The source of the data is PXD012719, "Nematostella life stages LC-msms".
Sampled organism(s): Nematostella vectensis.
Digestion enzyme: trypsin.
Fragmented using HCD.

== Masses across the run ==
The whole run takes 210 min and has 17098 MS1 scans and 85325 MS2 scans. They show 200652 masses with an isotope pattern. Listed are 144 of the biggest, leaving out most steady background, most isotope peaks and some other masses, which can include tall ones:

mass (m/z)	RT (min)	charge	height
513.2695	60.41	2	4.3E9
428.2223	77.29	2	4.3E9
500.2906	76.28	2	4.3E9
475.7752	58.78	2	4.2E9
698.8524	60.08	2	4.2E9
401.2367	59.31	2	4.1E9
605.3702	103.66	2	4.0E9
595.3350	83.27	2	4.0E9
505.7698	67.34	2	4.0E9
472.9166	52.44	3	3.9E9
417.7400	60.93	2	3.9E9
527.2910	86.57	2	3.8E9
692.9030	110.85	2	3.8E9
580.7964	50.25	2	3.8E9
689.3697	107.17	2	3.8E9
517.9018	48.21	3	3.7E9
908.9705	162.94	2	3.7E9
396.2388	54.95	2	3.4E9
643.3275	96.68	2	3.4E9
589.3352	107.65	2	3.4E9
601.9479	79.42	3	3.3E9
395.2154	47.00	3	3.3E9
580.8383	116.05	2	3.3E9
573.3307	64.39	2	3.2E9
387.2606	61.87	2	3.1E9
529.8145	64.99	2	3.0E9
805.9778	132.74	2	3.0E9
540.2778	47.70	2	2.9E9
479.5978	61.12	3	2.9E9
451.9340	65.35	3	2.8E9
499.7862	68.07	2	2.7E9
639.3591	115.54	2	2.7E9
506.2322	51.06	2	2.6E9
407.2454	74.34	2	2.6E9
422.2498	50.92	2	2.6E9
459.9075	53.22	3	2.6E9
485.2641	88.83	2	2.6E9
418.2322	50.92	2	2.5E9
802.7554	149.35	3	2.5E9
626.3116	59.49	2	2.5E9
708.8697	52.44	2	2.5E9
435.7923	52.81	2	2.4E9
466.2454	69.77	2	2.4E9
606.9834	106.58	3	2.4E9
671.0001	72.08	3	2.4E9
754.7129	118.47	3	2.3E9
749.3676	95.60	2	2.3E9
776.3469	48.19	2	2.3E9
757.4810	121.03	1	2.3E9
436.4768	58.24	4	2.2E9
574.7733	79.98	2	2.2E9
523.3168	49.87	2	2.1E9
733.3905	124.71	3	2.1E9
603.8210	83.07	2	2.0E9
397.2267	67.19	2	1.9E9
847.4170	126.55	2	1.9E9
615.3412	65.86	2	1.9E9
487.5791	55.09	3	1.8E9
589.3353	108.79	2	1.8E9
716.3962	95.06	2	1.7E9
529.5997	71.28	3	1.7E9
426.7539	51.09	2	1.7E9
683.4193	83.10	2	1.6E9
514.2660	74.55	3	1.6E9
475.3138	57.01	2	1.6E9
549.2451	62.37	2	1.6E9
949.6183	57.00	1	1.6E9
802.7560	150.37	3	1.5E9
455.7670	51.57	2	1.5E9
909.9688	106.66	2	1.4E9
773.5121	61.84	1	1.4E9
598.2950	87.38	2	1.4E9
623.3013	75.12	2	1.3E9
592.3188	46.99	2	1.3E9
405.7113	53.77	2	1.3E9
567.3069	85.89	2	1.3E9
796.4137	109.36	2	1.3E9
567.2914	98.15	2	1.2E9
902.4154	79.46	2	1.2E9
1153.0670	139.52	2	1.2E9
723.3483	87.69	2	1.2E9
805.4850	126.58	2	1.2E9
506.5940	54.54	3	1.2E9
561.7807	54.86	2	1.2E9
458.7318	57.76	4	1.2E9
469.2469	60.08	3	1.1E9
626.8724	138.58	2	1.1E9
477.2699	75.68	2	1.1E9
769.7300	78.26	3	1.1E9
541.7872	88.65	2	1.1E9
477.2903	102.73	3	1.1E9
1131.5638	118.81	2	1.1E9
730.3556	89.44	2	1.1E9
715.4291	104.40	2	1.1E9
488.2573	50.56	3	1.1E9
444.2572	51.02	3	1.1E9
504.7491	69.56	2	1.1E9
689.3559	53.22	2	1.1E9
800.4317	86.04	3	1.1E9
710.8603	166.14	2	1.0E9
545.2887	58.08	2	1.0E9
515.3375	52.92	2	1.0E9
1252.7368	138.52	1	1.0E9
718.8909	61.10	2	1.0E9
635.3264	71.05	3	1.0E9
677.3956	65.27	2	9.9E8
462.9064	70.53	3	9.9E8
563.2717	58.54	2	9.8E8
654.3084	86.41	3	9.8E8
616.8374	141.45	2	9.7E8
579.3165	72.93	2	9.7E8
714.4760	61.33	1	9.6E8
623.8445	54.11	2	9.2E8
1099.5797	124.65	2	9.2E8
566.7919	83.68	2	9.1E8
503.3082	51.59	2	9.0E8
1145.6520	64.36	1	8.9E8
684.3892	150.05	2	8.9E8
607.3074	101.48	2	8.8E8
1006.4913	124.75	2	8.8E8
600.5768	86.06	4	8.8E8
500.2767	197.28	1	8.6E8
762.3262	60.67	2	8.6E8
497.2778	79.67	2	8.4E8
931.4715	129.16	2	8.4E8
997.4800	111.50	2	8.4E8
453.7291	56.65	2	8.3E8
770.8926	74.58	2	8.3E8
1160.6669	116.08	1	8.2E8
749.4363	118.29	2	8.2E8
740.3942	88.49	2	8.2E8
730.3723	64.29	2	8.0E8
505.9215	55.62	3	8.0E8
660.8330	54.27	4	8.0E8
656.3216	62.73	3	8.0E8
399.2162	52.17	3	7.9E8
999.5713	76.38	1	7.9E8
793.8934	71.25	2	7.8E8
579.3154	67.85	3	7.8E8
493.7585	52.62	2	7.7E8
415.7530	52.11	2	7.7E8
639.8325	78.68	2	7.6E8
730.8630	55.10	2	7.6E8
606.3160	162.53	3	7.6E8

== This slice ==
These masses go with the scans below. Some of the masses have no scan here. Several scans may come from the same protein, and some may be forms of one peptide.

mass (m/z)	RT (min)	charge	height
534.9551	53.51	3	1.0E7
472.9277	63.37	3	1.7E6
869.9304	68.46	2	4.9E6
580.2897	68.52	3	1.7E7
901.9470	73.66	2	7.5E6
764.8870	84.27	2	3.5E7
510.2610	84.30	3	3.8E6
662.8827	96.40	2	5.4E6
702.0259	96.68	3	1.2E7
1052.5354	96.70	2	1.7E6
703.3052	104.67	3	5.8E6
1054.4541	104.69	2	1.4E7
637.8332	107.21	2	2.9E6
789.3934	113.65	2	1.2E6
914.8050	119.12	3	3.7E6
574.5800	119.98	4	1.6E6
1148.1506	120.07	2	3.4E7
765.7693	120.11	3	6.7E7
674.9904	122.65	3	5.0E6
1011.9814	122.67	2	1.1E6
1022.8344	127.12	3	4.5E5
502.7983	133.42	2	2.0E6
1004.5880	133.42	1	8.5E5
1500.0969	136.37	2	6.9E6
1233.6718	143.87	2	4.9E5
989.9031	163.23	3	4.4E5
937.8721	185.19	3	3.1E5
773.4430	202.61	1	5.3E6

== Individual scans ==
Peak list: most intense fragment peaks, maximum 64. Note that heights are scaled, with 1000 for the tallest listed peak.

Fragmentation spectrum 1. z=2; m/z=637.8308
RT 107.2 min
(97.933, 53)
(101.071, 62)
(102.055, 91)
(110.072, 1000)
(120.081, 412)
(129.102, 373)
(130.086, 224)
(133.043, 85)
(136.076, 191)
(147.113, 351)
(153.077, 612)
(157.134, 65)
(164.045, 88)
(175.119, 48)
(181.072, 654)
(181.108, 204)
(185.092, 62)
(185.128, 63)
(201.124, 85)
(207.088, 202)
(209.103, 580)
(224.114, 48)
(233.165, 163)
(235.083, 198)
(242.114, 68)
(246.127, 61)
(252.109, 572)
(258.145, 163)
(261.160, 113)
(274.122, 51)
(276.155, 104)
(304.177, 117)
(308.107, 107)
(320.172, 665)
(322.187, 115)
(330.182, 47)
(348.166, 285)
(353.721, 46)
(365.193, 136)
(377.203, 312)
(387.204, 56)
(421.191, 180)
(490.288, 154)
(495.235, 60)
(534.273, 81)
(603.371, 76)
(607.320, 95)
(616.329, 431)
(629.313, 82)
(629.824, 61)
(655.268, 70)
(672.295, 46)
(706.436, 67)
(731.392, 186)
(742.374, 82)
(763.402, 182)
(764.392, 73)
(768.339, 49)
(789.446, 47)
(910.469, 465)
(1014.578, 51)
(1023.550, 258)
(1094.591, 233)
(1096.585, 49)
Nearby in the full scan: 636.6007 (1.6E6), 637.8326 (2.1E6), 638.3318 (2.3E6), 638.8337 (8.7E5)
Matched peaks:
147.113	y1
276.155	y2
377.203	y3
490.288	y4
603.371	y5
763.402	y6
910.469	y7
1023.550	y8
1094.591	y9
181.072	b1
252.109	b2
365.193	b3
672.295	b5
129.102	y1-18
130.086	y1-17
258.145	y2-18
153.077	a1
224.114	a2
629.313	p-17(2+)
157.134	internal-AI-28
185.128	internal-AI
233.165	internal-IF-28
246.127	internal-C[Carbamidomethyl]L-28
261.160	internal-IF
274.122	internal-C[Carbamidomethyl]L
308.107	internal-FC[Carbamidomethyl]
387.204	internal-C[Carbamidomethyl]LL
421.191	internal-IFC[Carbamidomethyl]
534.273	internal-IFC[Carbamidomethyl]L
102.055	immonium E
110.072	immonium H
120.081	immonium F
133.043	immonium C(cam)
Putative IDs:
* [Carbamyl]-HAIFC[Carbamidomethyl]LLTEK [0.90]
From: Glyoxylate reductase/hydroxypyruvate reductase (NEMVEDRAFT_v1g185114, A7S382)

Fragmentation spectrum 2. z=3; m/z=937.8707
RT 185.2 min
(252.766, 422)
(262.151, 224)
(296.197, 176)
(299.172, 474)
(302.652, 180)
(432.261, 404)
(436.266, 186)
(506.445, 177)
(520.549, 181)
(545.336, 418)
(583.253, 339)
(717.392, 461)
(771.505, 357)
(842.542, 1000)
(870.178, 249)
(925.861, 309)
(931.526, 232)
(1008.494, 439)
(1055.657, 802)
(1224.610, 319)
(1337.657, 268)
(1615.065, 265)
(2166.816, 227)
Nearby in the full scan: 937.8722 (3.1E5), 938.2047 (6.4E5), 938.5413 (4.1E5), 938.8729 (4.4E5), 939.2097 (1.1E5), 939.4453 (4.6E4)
Matched peaks:
262.151	y2
432.261	y4
545.336	y5
771.505	y7
842.542	y8
1055.657	y10
299.172	b3
717.392	b7
Putative IDs:
* GLQLGFTPGVLTDATATLNVALLLAVSR [0.90]
From: Glyoxylate reductase/hydroxypyruvate reductase (NEMVEDRAFT_v1g185114, A7S382)

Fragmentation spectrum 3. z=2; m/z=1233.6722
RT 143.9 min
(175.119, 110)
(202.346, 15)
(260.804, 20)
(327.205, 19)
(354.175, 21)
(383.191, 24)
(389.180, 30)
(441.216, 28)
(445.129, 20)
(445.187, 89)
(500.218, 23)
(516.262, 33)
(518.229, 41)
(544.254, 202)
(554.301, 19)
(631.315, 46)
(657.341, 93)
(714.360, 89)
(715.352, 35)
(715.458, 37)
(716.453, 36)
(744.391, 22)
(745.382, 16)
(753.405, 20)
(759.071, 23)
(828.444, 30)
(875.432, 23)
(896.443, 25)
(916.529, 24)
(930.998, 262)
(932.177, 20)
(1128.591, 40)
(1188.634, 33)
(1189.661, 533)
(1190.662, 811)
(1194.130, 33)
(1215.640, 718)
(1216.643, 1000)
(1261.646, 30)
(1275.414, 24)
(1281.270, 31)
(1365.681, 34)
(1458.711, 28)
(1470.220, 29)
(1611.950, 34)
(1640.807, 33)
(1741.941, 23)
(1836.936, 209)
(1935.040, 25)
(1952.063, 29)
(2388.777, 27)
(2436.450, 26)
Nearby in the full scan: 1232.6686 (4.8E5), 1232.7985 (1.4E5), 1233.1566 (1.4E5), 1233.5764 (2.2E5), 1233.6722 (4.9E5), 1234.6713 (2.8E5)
Matched peaks: no assignments
Putative IDs: none found

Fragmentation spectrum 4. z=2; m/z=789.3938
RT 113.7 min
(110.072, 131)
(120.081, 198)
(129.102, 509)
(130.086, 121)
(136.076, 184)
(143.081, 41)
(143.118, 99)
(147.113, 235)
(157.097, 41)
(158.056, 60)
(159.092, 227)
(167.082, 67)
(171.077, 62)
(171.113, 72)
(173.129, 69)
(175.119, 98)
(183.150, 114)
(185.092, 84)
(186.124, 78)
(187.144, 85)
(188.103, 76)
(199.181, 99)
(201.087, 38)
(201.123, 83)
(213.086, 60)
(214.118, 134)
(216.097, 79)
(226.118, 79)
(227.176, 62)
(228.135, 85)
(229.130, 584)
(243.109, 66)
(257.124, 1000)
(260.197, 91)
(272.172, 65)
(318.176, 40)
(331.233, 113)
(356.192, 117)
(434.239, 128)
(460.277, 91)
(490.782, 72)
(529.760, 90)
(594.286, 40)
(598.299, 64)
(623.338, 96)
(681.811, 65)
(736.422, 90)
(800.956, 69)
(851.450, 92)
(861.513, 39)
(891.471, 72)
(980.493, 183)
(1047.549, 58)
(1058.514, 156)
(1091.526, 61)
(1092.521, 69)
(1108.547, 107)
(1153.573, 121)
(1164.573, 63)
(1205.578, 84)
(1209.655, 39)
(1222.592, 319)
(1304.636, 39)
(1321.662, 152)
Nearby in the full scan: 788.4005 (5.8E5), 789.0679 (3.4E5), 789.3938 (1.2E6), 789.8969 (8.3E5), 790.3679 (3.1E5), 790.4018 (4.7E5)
Matched peaks:
147.113	y1
260.197	y2
331.233	y3
460.277	y4
623.338	y5
736.422	y6
851.450	y7
980.493	y8
1108.547	y9
1222.592	y10
1321.662	y11
158.056	b2
257.124	b3
356.192	b4
598.299	b6
129.102	y1-18
130.086	y1-17
1091.526	y9-17
1205.578	y10-17
1304.636	y11-17
229.130	a3
157.097	internal-GV
186.124	internal-VN-28
201.087	internal-EA
214.118	internal-VN
243.109	internal-NQ
136.076	immonium Y
1092.521	y9-17 isotope
Putative IDs:
* [Carbamyl]-GGVVNQEDLYEALK [0.85]
From: Glyoxylate reductase/hydroxypyruvate reductase (NEMVEDRAFT_v1g185114, A7S382)

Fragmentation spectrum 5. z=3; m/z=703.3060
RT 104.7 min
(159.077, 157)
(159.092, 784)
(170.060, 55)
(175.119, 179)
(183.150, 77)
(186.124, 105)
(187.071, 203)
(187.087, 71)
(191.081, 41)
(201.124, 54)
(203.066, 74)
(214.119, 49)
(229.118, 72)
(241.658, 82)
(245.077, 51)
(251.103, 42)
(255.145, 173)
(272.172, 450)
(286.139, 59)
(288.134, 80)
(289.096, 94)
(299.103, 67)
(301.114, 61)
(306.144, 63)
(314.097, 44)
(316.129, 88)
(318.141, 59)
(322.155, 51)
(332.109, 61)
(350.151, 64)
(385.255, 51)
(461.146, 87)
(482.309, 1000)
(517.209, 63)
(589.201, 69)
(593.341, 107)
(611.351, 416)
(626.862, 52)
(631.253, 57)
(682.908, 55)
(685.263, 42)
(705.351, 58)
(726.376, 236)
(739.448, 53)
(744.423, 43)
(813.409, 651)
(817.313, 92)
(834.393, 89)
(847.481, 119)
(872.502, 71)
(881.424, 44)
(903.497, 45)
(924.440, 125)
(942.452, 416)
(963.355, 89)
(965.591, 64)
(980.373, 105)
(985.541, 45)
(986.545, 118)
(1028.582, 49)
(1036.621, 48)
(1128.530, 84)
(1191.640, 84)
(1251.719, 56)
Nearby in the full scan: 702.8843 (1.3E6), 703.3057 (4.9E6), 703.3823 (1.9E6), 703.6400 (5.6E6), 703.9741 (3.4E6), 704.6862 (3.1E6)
Matched peaks:
175.119	y1
272.172	y2
385.255	y3
482.309	y4
241.658	y4(2+)
611.351	y5
726.376	y6
813.409	y7
942.452	y8
1128.530	y9
187.071	b2
301.114	b3
461.146	b4
589.201	b5
817.313	b7
980.373	b8
255.145	y2-17
593.341	y5-18
924.440	y8-18
685.263	b6-17
963.355	b8-17
159.077	a2
201.124	internal-LD-28
203.066	internal-SD
229.118	internal-LD
245.077	internal-DE
288.134	internal-WE-28
289.096	internal-C[Carbamidomethyl]Q
314.097	internal-ESD-18
316.129	internal-WE
322.155	internal-YW-28
332.109	internal-ESD
350.151	internal-YW
517.209	internal-C[Carbamidomethyl]QLD
159.092	immonium W
Putative IDs:
* DANC[Carbamidomethyl]QLDYWESDEPIPR [0.99]
From: Glyoxylate reductase/hydroxypyruvate reductase (NEMVEDRAFT_v1g185114, A7S382)

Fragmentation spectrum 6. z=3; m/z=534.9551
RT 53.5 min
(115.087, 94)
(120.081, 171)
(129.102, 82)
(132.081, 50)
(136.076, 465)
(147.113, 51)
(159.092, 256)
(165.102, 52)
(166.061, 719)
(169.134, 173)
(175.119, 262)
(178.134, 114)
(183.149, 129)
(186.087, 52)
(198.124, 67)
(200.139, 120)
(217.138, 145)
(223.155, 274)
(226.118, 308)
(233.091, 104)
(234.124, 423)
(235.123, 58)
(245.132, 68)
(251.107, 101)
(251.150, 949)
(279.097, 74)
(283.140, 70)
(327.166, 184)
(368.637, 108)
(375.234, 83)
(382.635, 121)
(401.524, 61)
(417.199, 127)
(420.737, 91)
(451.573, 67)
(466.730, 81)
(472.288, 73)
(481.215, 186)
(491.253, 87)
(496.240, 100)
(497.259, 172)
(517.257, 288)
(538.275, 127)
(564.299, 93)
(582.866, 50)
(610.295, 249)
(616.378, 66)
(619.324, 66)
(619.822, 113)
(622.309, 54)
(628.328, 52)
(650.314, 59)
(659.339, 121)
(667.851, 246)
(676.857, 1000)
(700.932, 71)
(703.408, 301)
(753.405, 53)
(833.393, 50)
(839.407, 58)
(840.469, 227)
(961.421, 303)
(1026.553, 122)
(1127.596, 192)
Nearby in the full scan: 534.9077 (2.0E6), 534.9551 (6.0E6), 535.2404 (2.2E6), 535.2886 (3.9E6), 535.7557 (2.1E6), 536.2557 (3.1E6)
Matched peaks:
175.119	y1
375.234	y3
616.378	y5
703.408	y6
840.469	y7
420.737	y7(2+)
1026.553	y8
1127.596	y9
564.299	y9(2+)
628.328	y10(2+)
676.857	y11(2+)
451.573	y11(3+)
497.259	y12(3+)
251.150	b2
619.324	y10-18(2+)
619.822	y10-17(2+)
667.851	y11-18(2+)
223.155	a2
198.124	internal-PQ-28
226.118	internal-PQ
327.166	internal-PQT
159.092	immonium W
Putative IDs:
* IHPQTWHSQISLR [0.75]

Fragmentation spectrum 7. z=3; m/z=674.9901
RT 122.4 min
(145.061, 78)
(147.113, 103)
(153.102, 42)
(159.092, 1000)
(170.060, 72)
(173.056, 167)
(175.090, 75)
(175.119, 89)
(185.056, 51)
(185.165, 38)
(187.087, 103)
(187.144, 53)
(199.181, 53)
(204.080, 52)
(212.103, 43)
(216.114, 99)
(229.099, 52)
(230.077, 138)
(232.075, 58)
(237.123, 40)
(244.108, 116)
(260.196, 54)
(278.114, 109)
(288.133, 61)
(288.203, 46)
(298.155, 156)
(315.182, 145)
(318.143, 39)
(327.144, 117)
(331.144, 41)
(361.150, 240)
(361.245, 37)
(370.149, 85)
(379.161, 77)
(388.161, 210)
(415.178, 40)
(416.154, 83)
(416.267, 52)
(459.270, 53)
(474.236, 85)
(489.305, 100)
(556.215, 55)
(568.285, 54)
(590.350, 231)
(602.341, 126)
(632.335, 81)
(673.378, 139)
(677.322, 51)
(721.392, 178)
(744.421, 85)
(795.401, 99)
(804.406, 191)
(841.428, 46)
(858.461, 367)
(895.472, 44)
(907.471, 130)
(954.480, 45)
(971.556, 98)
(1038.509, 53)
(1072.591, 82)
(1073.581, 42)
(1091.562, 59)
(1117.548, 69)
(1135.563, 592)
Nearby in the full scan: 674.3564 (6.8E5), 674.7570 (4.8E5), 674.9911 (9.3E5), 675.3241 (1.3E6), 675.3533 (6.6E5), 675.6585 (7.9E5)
Matched peaks:
147.113	y1
260.196	y2
361.245	y3
489.305	y5
590.350	y6
721.392	y7
907.471	y8
1038.509	y9
1135.563	y10
568.285	y10(2+)
632.335	y11(2+)
804.406	y14(2+)
173.056	b2
230.077	b3
416.154	b4
1117.548	y10-18
795.401	y14-18(2+)
556.215	b6-18
145.061	a2
388.161	a4
216.114	internal-GW-28
229.099	internal-PM
244.108	internal-GW
288.133	internal-TW
315.182	internal-WK
415.178	internal-PMW
159.092	immonium W
Putative IDs:
* N[Deamidated]GGWGTWKPMWMTGATLK [0.98]
From: Glyoxylate reductase/hydroxypyruvate reductase (NEMVEDRAFT_v1g185114, A7S382)

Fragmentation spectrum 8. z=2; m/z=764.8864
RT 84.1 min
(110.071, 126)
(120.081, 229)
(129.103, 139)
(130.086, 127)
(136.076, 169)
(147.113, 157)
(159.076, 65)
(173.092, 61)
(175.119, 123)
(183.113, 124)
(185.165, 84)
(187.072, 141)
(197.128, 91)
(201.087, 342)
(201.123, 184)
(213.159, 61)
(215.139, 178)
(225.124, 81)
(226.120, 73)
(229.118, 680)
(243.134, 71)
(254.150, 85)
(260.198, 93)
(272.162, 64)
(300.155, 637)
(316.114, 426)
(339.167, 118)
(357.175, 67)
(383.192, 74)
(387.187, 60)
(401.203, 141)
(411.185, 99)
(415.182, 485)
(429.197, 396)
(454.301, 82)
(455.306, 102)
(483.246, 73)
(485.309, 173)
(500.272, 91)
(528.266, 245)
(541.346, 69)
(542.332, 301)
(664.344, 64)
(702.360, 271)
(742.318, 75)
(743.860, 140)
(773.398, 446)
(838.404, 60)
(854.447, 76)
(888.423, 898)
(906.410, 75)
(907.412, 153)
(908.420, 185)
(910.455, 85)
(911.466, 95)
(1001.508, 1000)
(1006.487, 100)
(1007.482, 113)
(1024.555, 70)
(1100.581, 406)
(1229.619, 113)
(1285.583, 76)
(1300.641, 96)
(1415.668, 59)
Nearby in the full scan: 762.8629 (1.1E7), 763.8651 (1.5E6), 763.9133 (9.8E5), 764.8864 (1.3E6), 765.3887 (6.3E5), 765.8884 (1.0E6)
Matched peaks:
147.113	y1
260.198	y2
485.309	y4
542.332	y5
702.360	y6
773.398	y7
888.423	y8
1001.508	y9
1100.581	y10
1229.619	y11
229.118	b2
300.155	b3
429.197	b4
528.266	b5
129.103	y1-18
130.086	y1-17
411.185	b4-18
201.123	a2
272.162	a3
401.203	a4
500.272	a5
159.076	internal-DA-28
173.092	internal-AE-28
185.165	internal-VL-28
187.072	internal-DA
201.087	internal-AE
213.159	internal-VL
226.120	internal-PQ
316.114	internal-DAE
415.182	internal-DAEV
Putative IDs:
* IDAEVLDAC[Carbamidomethyl]GPQLK [0.99]
From: Glyoxylate reductase/hydroxypyruvate reductase (NEMVEDRAFT_v1g185114, A7S382)

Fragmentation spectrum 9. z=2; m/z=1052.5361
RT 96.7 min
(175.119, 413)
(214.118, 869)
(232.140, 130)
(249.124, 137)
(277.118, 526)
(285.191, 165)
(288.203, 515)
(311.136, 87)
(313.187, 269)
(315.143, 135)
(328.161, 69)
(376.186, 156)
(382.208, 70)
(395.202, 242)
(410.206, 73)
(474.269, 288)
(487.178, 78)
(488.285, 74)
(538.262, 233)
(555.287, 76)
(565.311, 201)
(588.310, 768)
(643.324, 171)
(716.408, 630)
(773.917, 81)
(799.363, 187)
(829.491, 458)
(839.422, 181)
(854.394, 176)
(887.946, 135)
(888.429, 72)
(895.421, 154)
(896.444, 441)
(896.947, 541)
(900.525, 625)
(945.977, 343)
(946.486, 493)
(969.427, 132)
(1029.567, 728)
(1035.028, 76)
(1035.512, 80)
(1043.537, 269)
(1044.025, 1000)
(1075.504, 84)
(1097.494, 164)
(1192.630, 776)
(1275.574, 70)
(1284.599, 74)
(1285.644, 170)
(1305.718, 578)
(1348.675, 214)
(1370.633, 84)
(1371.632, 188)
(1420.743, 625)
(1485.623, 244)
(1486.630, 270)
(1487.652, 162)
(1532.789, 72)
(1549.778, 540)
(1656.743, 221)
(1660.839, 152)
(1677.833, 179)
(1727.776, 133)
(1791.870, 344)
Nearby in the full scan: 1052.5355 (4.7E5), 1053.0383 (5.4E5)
Matched peaks:
175.119	y1
288.203	y2
474.269	y4
588.310	y5
716.408	y6
829.491	y7
900.525	y8
1029.567	y9
1192.630	y10
1305.718	y11
1420.743	y12
1549.778	y13
1677.833	y14
839.422	y14(2+)
1791.870	y15
896.444	y15(2+)
945.977	y16(2+)
214.118	b3
313.187	b4
555.287	b6
799.363	b8
1075.504	b10
1275.574	b12
410.206	b5-17
538.262	b6-17
895.421	b9-17
1371.632	b13-17
285.191	a4
1043.537	p-18(2+)
1044.025	p-17(2+)
487.178	internal-NQED
896.947	y15(2+) isotope
946.486	y16(2+) isotope
Putative IDs:
* GGVVNQEDLYEALKNGEIR [0.99]
From: Glyoxylate reductase/hydroxypyruvate reductase (NEMVEDRAFT_v1g185114, A7S382)

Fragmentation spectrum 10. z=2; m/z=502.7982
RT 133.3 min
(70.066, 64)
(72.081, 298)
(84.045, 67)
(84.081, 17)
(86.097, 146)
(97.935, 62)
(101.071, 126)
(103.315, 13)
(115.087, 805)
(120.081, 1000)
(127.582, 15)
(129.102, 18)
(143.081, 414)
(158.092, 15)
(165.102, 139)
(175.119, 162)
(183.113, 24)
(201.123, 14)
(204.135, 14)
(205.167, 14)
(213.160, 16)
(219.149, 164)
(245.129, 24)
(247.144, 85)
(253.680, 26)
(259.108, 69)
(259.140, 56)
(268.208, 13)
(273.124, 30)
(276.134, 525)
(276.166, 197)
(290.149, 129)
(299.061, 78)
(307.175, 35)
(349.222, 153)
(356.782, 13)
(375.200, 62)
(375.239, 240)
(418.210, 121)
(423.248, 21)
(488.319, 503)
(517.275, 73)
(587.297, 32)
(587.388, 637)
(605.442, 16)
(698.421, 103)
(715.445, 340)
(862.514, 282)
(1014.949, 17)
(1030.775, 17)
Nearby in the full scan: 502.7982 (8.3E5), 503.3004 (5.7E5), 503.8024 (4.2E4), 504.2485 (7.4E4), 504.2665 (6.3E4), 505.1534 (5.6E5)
Matched peaks:
175.119	y1
276.166	y2
375.239	y3
488.319	y4
587.388	y5
715.445	y6
862.514	y7
143.081	b1
290.149	b2
418.210	b3
517.275	b4
158.092	y1-17
259.140	y2-17
698.421	y6-17
349.222	y6-18(2+)
423.248	y7-17(2+)
115.087	a1
183.113	internal-VT-18
201.123	internal-VT
213.160	internal-VL
276.134	internal-FQ
375.200	internal-FQV
72.081	immonium V
84.045	immonium Q-17
86.097	immonium L/I
101.071	immonium Q
120.081	immonium F
Putative IDs:
* [Carbamyl]-VFQVLVTR [0.90]
From: Glyoxylate reductase/hydroxypyruvate reductase (NEMVEDRAFT_v1g185114, A7S382)

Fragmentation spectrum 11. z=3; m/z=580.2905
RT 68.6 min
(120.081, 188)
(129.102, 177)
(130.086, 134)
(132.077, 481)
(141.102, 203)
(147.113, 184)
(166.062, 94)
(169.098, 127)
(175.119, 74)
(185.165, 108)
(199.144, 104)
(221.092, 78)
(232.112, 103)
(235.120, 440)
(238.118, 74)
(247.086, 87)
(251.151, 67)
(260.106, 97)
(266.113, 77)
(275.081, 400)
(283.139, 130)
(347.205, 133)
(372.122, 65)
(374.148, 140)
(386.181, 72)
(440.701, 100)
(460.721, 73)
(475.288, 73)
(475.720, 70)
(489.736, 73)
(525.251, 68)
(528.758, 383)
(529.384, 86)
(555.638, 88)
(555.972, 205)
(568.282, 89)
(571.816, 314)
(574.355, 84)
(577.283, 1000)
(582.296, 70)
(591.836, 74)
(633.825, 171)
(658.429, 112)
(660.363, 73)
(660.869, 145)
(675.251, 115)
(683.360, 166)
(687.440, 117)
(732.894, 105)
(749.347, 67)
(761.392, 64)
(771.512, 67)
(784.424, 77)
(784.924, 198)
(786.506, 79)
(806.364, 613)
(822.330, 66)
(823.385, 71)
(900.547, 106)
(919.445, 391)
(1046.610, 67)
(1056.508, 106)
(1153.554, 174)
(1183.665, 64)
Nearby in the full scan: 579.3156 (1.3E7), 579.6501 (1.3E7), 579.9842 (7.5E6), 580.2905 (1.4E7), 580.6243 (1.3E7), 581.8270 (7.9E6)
Matched peaks:
175.119	y1
347.205	y3
749.347	y7
806.364	y8
919.445	y9
1056.508	y10
528.758	y10(2+)
1153.554	y11
577.283	y11(2+)
633.825	y12(2+)
732.894	y14(2+)
275.081	b2
374.148	b3
683.360	b6
247.086	a2
199.144	internal-VV
232.112	internal-C[Carbamidomethyl]V-28
235.120	internal-PH
251.151	internal-HI
260.106	internal-C[Carbamidomethyl]V
Putative IDs:
* NC[Carbamidomethyl]VVLPHIGSAEDATR [0.99]
From: Glyoxylate reductase/hydroxypyruvate reductase (NEMVEDRAFT_v1g185114, A7S382)

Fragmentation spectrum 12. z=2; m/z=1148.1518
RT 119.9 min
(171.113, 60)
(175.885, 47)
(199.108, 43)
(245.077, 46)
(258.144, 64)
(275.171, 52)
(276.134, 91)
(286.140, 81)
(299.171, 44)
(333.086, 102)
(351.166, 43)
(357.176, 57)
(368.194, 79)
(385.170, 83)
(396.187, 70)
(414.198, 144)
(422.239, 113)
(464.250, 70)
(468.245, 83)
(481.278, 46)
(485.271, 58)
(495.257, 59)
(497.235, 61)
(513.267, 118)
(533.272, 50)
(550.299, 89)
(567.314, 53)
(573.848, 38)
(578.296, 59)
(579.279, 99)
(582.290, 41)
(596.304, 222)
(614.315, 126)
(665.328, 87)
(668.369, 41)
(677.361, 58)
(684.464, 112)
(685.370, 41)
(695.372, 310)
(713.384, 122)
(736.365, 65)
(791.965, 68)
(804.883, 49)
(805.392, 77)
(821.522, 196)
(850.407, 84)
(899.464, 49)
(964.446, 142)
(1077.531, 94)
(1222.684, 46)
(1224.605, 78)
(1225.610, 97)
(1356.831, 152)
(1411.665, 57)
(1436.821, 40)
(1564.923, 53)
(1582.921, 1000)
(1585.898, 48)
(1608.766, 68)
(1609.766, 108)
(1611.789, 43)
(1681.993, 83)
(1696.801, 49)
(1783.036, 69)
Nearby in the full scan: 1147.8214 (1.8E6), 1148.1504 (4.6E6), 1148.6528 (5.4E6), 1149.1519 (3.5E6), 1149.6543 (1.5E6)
Matched peaks:
684.464	y6
821.522	y7
1356.831	y12
1582.921	y14
791.965	y14(2+)
1681.993	y15
1783.036	y16
299.171	b4
414.198	b5
513.267	b6
614.315	b7
713.384	b8
1564.923	y14-18
396.187	b5-18
495.257	b6-18
596.304	b7-18
695.372	b8-18
485.271	a6
286.140	internal-GLD
357.176	internal-AGLD
Putative IDs:
* GAGLDVTVPEPIPLDHPLLTLK [0.90]
From: Glyoxylate reductase/hydroxypyruvate reductase (NEMVEDRAFT_v1g185114, A7S382)
Likely also present: GLC[Carbamidomethyl]GDMNGEQYDEFQSPTGEFLNNADQFQK, 3+, precursor 1147.15. Ions: b2 171.113, y2 275.171, y3 422.239, y4 550.299, y5 665.328, y6 736.365, y7 850.407, y8 964.446, y9 1077.531, y10 1224.605, y14 1608.766

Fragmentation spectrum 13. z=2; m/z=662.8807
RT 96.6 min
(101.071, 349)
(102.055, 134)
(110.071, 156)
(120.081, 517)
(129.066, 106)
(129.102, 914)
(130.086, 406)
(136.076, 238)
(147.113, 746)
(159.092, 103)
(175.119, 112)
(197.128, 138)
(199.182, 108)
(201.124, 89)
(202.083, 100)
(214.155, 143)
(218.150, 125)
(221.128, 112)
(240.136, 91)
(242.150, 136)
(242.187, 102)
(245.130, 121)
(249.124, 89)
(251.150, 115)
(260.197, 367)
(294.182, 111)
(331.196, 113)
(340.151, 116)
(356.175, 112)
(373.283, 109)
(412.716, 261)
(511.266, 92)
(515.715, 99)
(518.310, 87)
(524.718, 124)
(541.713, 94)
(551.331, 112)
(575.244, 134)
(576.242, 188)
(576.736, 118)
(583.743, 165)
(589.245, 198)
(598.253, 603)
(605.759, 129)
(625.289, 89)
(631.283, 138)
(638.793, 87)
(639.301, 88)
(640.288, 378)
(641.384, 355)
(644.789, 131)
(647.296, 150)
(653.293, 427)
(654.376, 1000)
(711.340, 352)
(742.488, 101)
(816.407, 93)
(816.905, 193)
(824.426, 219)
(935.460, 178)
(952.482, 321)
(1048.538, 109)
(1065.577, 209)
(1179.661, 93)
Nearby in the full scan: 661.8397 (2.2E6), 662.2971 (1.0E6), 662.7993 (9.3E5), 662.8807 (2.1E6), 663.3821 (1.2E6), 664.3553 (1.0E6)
Matched peaks:
147.113	y1
260.197	y2
373.283	y3
511.266	b4
711.340	b6
356.175	b6(2+)
824.426	b7
412.716	b7(2+)
952.482	b8
1065.577	b9
129.102	y1-18
130.086	y1-17
242.187	y2-18
935.460	b8-17
1048.538	b9-17
654.376	p-17(2+)
101.071	immonium Q
102.055	immonium E
Putative IDs:
* [Carbamyl]-RVPDEAIQLLK [0.60]
From: Glyoxylate reductase/hydroxypyruvate reductase (NEMVEDRAFT_v1g185114, A7S382), if the peptide is right

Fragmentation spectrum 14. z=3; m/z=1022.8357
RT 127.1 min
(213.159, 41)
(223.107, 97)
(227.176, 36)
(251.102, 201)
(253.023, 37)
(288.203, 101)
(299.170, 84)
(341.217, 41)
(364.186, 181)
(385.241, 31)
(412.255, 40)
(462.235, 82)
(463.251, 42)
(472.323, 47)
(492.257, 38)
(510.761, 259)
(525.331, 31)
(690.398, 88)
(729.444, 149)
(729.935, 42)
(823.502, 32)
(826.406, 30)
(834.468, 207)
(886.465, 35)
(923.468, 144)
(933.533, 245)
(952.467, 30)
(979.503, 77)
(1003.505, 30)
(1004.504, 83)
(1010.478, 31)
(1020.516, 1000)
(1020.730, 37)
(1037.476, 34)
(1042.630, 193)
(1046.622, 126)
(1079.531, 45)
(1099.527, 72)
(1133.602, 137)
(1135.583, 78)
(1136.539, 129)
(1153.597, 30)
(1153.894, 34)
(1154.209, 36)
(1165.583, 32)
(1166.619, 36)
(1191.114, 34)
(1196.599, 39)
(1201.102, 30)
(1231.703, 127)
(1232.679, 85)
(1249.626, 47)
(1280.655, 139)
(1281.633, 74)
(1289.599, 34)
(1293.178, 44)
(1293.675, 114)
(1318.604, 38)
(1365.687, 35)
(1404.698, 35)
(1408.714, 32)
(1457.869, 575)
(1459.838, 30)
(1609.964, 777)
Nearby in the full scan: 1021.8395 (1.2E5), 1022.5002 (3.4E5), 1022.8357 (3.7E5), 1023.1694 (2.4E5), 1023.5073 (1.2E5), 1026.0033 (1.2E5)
Matched peaks:
826.406	y7
923.468	y8
462.235	y8(2+)
1020.516	y9
510.761	y9(2+)
1133.602	y10
1232.679	y11
251.102	b2
364.186	b3
463.251	b4
223.107	a2
Putative IDs:
* SYIVSDMPSPMYKDFAVIPPLTC[Carbamidomethyl]GTFK via the M+2 peak [0.90]
From: JmjC domain-containing protein (NEMVEDRAFT_v1g172835, A7SPF6)

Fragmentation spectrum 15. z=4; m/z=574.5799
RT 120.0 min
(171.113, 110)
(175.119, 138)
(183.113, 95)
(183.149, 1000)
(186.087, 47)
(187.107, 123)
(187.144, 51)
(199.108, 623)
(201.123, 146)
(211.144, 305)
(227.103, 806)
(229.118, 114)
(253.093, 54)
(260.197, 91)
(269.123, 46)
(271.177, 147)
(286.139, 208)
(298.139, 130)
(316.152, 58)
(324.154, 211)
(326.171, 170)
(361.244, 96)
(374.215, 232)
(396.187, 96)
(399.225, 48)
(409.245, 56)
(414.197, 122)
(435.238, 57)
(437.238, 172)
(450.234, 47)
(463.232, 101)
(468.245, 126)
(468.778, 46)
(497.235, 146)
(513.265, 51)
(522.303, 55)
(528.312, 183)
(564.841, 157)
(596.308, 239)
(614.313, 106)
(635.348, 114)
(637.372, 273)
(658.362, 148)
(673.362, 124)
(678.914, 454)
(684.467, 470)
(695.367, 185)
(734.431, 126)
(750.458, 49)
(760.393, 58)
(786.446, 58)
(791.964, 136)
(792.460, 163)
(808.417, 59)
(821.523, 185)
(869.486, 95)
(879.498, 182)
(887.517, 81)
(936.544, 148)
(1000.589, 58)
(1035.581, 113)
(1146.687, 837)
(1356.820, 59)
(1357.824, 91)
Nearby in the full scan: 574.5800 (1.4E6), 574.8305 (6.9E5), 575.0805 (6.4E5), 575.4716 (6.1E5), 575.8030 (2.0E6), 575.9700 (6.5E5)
The same neutral mass as scan 12, at another charge and at about the same time. Shared peaks include scan 12's b5, b6, b7, y6, y7, y12 and y14(2+).
Matched peaks:
260.197	y2
361.244	y3
684.467	y6
821.523	y7
936.544	y8
468.778	y8(2+)
1146.687	y10
1356.820	y12
678.914	y12(2+)
791.964	y14(2+)
528.312	y14(3+)
186.087	b3
414.197	b5
513.265	b6
614.313	b7
564.841	y10-18(2+)
734.431	y13-18(2+)
396.187	b5-18
596.308	b7-18
695.367	b8-18
286.139	internal-GLD
298.139	internal-DVT-18
316.152	internal-DVT
324.154	internal-PEP
326.171	internal-VPE
437.238	internal-PEPI
463.232	internal-PLDH
673.362	internal-PIPLDH
792.460	y14(2+) isotope
1357.824	y12 isotope
Putative IDs:
* GAGLDVTVPEPIPLDHPLLTLK [0.99]
From: Glyoxylate reductase/hydroxypyruvate reductase (NEMVEDRAFT_v1g185114, A7S382)
Likely also present: LGVEIPFFVK, 2+, precursor 574.84. Ions: b2 171.113, b4 399.225, y5 637.372, y6 750.458, y7 879.498, y9 1035.581

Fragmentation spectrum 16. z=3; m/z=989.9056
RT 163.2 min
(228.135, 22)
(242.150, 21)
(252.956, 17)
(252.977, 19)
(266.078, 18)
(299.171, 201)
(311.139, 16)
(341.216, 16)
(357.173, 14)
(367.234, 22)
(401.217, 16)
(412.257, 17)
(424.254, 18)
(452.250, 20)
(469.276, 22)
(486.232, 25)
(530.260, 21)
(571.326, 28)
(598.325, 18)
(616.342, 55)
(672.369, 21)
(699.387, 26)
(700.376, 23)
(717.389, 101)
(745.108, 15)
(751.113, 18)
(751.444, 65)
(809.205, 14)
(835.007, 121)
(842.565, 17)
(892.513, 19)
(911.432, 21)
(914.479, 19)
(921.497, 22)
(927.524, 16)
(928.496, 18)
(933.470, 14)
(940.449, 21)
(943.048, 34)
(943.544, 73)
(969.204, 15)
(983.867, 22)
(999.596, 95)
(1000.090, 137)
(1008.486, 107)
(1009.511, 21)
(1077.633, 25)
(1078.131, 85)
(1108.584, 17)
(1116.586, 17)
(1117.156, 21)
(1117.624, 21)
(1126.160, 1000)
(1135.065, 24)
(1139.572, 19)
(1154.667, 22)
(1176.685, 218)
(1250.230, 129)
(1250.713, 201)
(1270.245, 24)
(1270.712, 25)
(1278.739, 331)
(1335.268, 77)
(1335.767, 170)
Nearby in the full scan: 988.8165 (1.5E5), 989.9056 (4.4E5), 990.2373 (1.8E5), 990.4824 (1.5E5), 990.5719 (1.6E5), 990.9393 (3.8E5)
Matched peaks:
835.007	y16(2+)
892.513	y17(2+)
943.048	y18(2+)
999.596	y19(2+)
1077.633	y21(2+)
1126.160	y22(2+)
1176.685	y23(2+)
1250.230	y24(2+)
1278.739	y25(2+)
1335.268	y26(2+)
299.171	b3
412.257	b4
469.276	b5
616.342	b6
717.389	b7
571.326	y5-17
1117.156	y22-18(2+)
452.250	b5-17
699.387	b7-18
700.376	b7-17
228.135	internal-LN
242.150	internal-LQ
367.234	internal-PGVL
943.544	y18(2+) isotope
1000.090	y19(2+) isotope
1335.767	y26(2+) isotope
Putative IDs:
* GLQLGFTPGVLTDATATLNVALLLAVSRR [0.90]
From: Glyoxylate reductase/hydroxypyruvate reductase (NEMVEDRAFT_v1g185114, A7S382)

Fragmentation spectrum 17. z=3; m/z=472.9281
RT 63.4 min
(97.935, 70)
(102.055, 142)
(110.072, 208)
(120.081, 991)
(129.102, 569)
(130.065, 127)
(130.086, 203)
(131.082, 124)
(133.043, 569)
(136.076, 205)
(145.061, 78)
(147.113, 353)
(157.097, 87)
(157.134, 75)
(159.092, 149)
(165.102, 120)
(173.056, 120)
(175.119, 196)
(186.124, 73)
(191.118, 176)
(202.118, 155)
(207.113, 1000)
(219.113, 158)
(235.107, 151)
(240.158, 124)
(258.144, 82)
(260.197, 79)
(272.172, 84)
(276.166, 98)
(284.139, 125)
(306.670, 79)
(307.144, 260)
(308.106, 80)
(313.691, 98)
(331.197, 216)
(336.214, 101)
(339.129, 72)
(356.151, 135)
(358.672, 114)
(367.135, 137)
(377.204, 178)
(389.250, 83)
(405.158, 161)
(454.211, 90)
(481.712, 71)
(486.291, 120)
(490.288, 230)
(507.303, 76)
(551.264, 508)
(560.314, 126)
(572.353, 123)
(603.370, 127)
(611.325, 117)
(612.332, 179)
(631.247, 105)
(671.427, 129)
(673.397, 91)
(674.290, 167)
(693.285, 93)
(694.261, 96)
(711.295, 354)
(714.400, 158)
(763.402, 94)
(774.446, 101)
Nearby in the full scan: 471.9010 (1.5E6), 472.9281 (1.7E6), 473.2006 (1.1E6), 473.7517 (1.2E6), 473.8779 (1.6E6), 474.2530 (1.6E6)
Compared with scan 1, the neutral mass is about 142.12 Da heavier. Shared peaks include that scan's y1, y3, y4, y5 and y6. Moved by the same mass: scan 1's b3 to 507.303 (b5 here).
Matched peaks:
147.113	y1
377.204	y3
490.288	y4
603.370	y5
763.402	y6
186.124	b2
507.303	b5
129.102	y1-18
130.086	y1-17
258.144	y2-18
102.055	immonium E
110.072	immonium H
120.081	immonium F
133.043	immonium C(cam)
Putative IDs:
* GKHAIFC[Carbamidomethyl]LLTEK [0.99]
From: Glyoxylate reductase/hydroxypyruvate reductase (NEMVEDRAFT_v1g185114, A7S382)

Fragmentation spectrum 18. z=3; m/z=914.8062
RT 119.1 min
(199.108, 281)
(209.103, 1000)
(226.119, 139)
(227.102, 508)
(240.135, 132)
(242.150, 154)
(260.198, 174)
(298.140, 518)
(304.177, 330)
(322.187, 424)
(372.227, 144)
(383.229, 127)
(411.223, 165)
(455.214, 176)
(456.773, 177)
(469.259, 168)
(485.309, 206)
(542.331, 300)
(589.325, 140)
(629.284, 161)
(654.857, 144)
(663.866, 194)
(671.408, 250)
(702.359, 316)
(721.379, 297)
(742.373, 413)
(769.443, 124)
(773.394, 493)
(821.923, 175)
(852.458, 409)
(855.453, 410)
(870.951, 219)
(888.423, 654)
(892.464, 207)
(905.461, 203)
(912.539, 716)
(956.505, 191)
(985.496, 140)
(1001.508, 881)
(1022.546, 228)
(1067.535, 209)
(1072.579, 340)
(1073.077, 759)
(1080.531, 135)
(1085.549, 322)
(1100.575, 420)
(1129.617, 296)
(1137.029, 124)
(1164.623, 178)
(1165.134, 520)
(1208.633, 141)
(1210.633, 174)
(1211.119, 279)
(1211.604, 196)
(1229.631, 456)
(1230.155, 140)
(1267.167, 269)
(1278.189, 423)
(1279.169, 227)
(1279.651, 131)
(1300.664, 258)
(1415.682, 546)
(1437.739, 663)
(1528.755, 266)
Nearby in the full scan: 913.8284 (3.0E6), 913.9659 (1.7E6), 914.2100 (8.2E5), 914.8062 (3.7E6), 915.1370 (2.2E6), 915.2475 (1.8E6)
Matched peaks:
260.198	y2
485.309	y4
542.331	y5
702.359	y6
773.394	y7
888.423	y8
1001.508	y9
1100.575	y10
1229.631	y11
1300.664	y12
1415.682	y13
1528.755	y14
1267.167	y22(2+)
209.103	b2
322.187	b3
469.259	b4
629.284	b5
742.373	b6
855.453	b7
956.505	b8
1085.549	b9
663.866	b11(2+)
721.379	b12(2+)
870.951	b15(2+)
1211.604	y11-18
304.177	b3-18
1067.535	b9-18
654.857	b11-18(2+)
226.119	internal-PQ
242.150	internal-QL
Putative IDs:
* HAIFC[Carbamidomethyl]LLTEKIDAEVLDAC[Carbamidomethyl]GPQLK via the M+1 peak [0.99]
From: Glyoxylate reductase/hydroxypyruvate reductase (NEMVEDRAFT_v1g185114, A7S382)

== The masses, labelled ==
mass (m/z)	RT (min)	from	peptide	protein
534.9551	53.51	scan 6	IHPQTWHSQISLR (uncertain)	-
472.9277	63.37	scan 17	GKHAIFC[Carbamidomethyl]LLTEK	Glyoxylate reductase/hydroxypyruvate reductase (A7S382)
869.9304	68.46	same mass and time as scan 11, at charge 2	NC[Carbamidomethyl]VVLPHIGSAEDATR	Glyoxylate reductase/hydroxypyruvate reductase (A7S382)
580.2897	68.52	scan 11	NC[Carbamidomethyl]VVLPHIGSAEDATR	Glyoxylate reductase/hydroxypyruvate reductase (A7S382)
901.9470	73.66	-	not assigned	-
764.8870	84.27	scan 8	IDAEVLDAC[Carbamidomethyl]GPQLK	Glyoxylate reductase/hydroxypyruvate reductase (A7S382)
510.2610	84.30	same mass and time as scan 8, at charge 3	IDAEVLDAC[Carbamidomethyl]GPQLK	Glyoxylate reductase/hydroxypyruvate reductase (A7S382)
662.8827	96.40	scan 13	[Carbamyl]-RVPDEAIQLLK (uncertain)	Glyoxylate reductase/hydroxypyruvate reductase (A7S382), if the peptide is right
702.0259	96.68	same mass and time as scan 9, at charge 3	GGVVNQEDLYEALKNGEIR	Glyoxylate reductase/hydroxypyruvate reductase (A7S382)
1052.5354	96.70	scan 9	GGVVNQEDLYEALKNGEIR	Glyoxylate reductase/hydroxypyruvate reductase (A7S382)
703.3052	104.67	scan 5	DANC[Carbamidomethyl]QLDYWESDEPIPR	Glyoxylate reductase/hydroxypyruvate reductase (A7S382)
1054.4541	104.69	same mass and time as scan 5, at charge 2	DANC[Carbamidomethyl]QLDYWESDEPIPR	Glyoxylate reductase/hydroxypyruvate reductase (A7S382)
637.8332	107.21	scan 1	[Carbamyl]-HAIFC[Carbamidomethyl]LLTEK	Glyoxylate reductase/hydroxypyruvate reductase (A7S382)
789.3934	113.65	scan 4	[Carbamyl]-GGVVNQEDLYEALK	Glyoxylate reductase/hydroxypyruvate reductase (A7S382)
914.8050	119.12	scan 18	HAIFC[Carbamidomethyl]LLTEKIDAEVLDAC[Carbamidomethyl]GPQLK via the M+1 peak	Glyoxylate reductase/hydroxypyruvate reductase (A7S382)
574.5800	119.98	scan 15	GAGLDVTVPEPIPLDHPLLTLK	Glyoxylate reductase/hydroxypyruvate reductase (A7S382)
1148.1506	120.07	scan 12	GAGLDVTVPEPIPLDHPLLTLK	Glyoxylate reductase/hydroxypyruvate reductase (A7S382)
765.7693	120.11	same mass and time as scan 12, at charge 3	GAGLDVTVPEPIPLDHPLLTLK	Glyoxylate reductase/hydroxypyruvate reductase (A7S382)
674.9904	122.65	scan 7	N[Deamidated]GGWGTWKPMWMTGATLK	Glyoxylate reductase/hydroxypyruvate reductase (A7S382)
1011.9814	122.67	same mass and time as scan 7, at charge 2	N[Deamidated]GGWGTWKPMWMTGATLK	Glyoxylate reductase/hydroxypyruvate reductase (A7S382)
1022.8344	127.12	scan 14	SYIVSDMPSPMYKDFAVIPPLTC[Carbamidomethyl]GTFK via the M+2 peak	JmjC domain-containing protein (A7SPF6)
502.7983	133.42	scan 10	[Carbamyl]-VFQVLVTR	Glyoxylate reductase/hydroxypyruvate reductase (A7S382)
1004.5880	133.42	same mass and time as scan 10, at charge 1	[Carbamyl]-VFQVLVTR	Glyoxylate reductase/hydroxypyruvate reductase (A7S382)
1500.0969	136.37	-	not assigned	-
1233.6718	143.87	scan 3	not assigned	-
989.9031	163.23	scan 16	GLQLGFTPGVLTDATATLNVALLLAVSRR	Glyoxylate reductase/hydroxypyruvate reductase (A7S382)
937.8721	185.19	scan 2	GLQLGFTPGVLTDATATLNVALLLAVSR	Glyoxylate reductase/hydroxypyruvate reductase (A7S382)
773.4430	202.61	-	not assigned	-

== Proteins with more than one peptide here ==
- Scans 1, 2, 4, 5, 7, 8, 9, 10, 11, 12, 15, 16, 17 and 18: 13 peptides of Glyoxylate reductase/hydroxypyruvate reductase (NEMVEDRAFT_v1g185114, A7S382). These scans cover residues 2-9, 21-37, 46-71, 92-120, 130-147 and 241-297 of its 323 residues. Scan 13 may belong here too.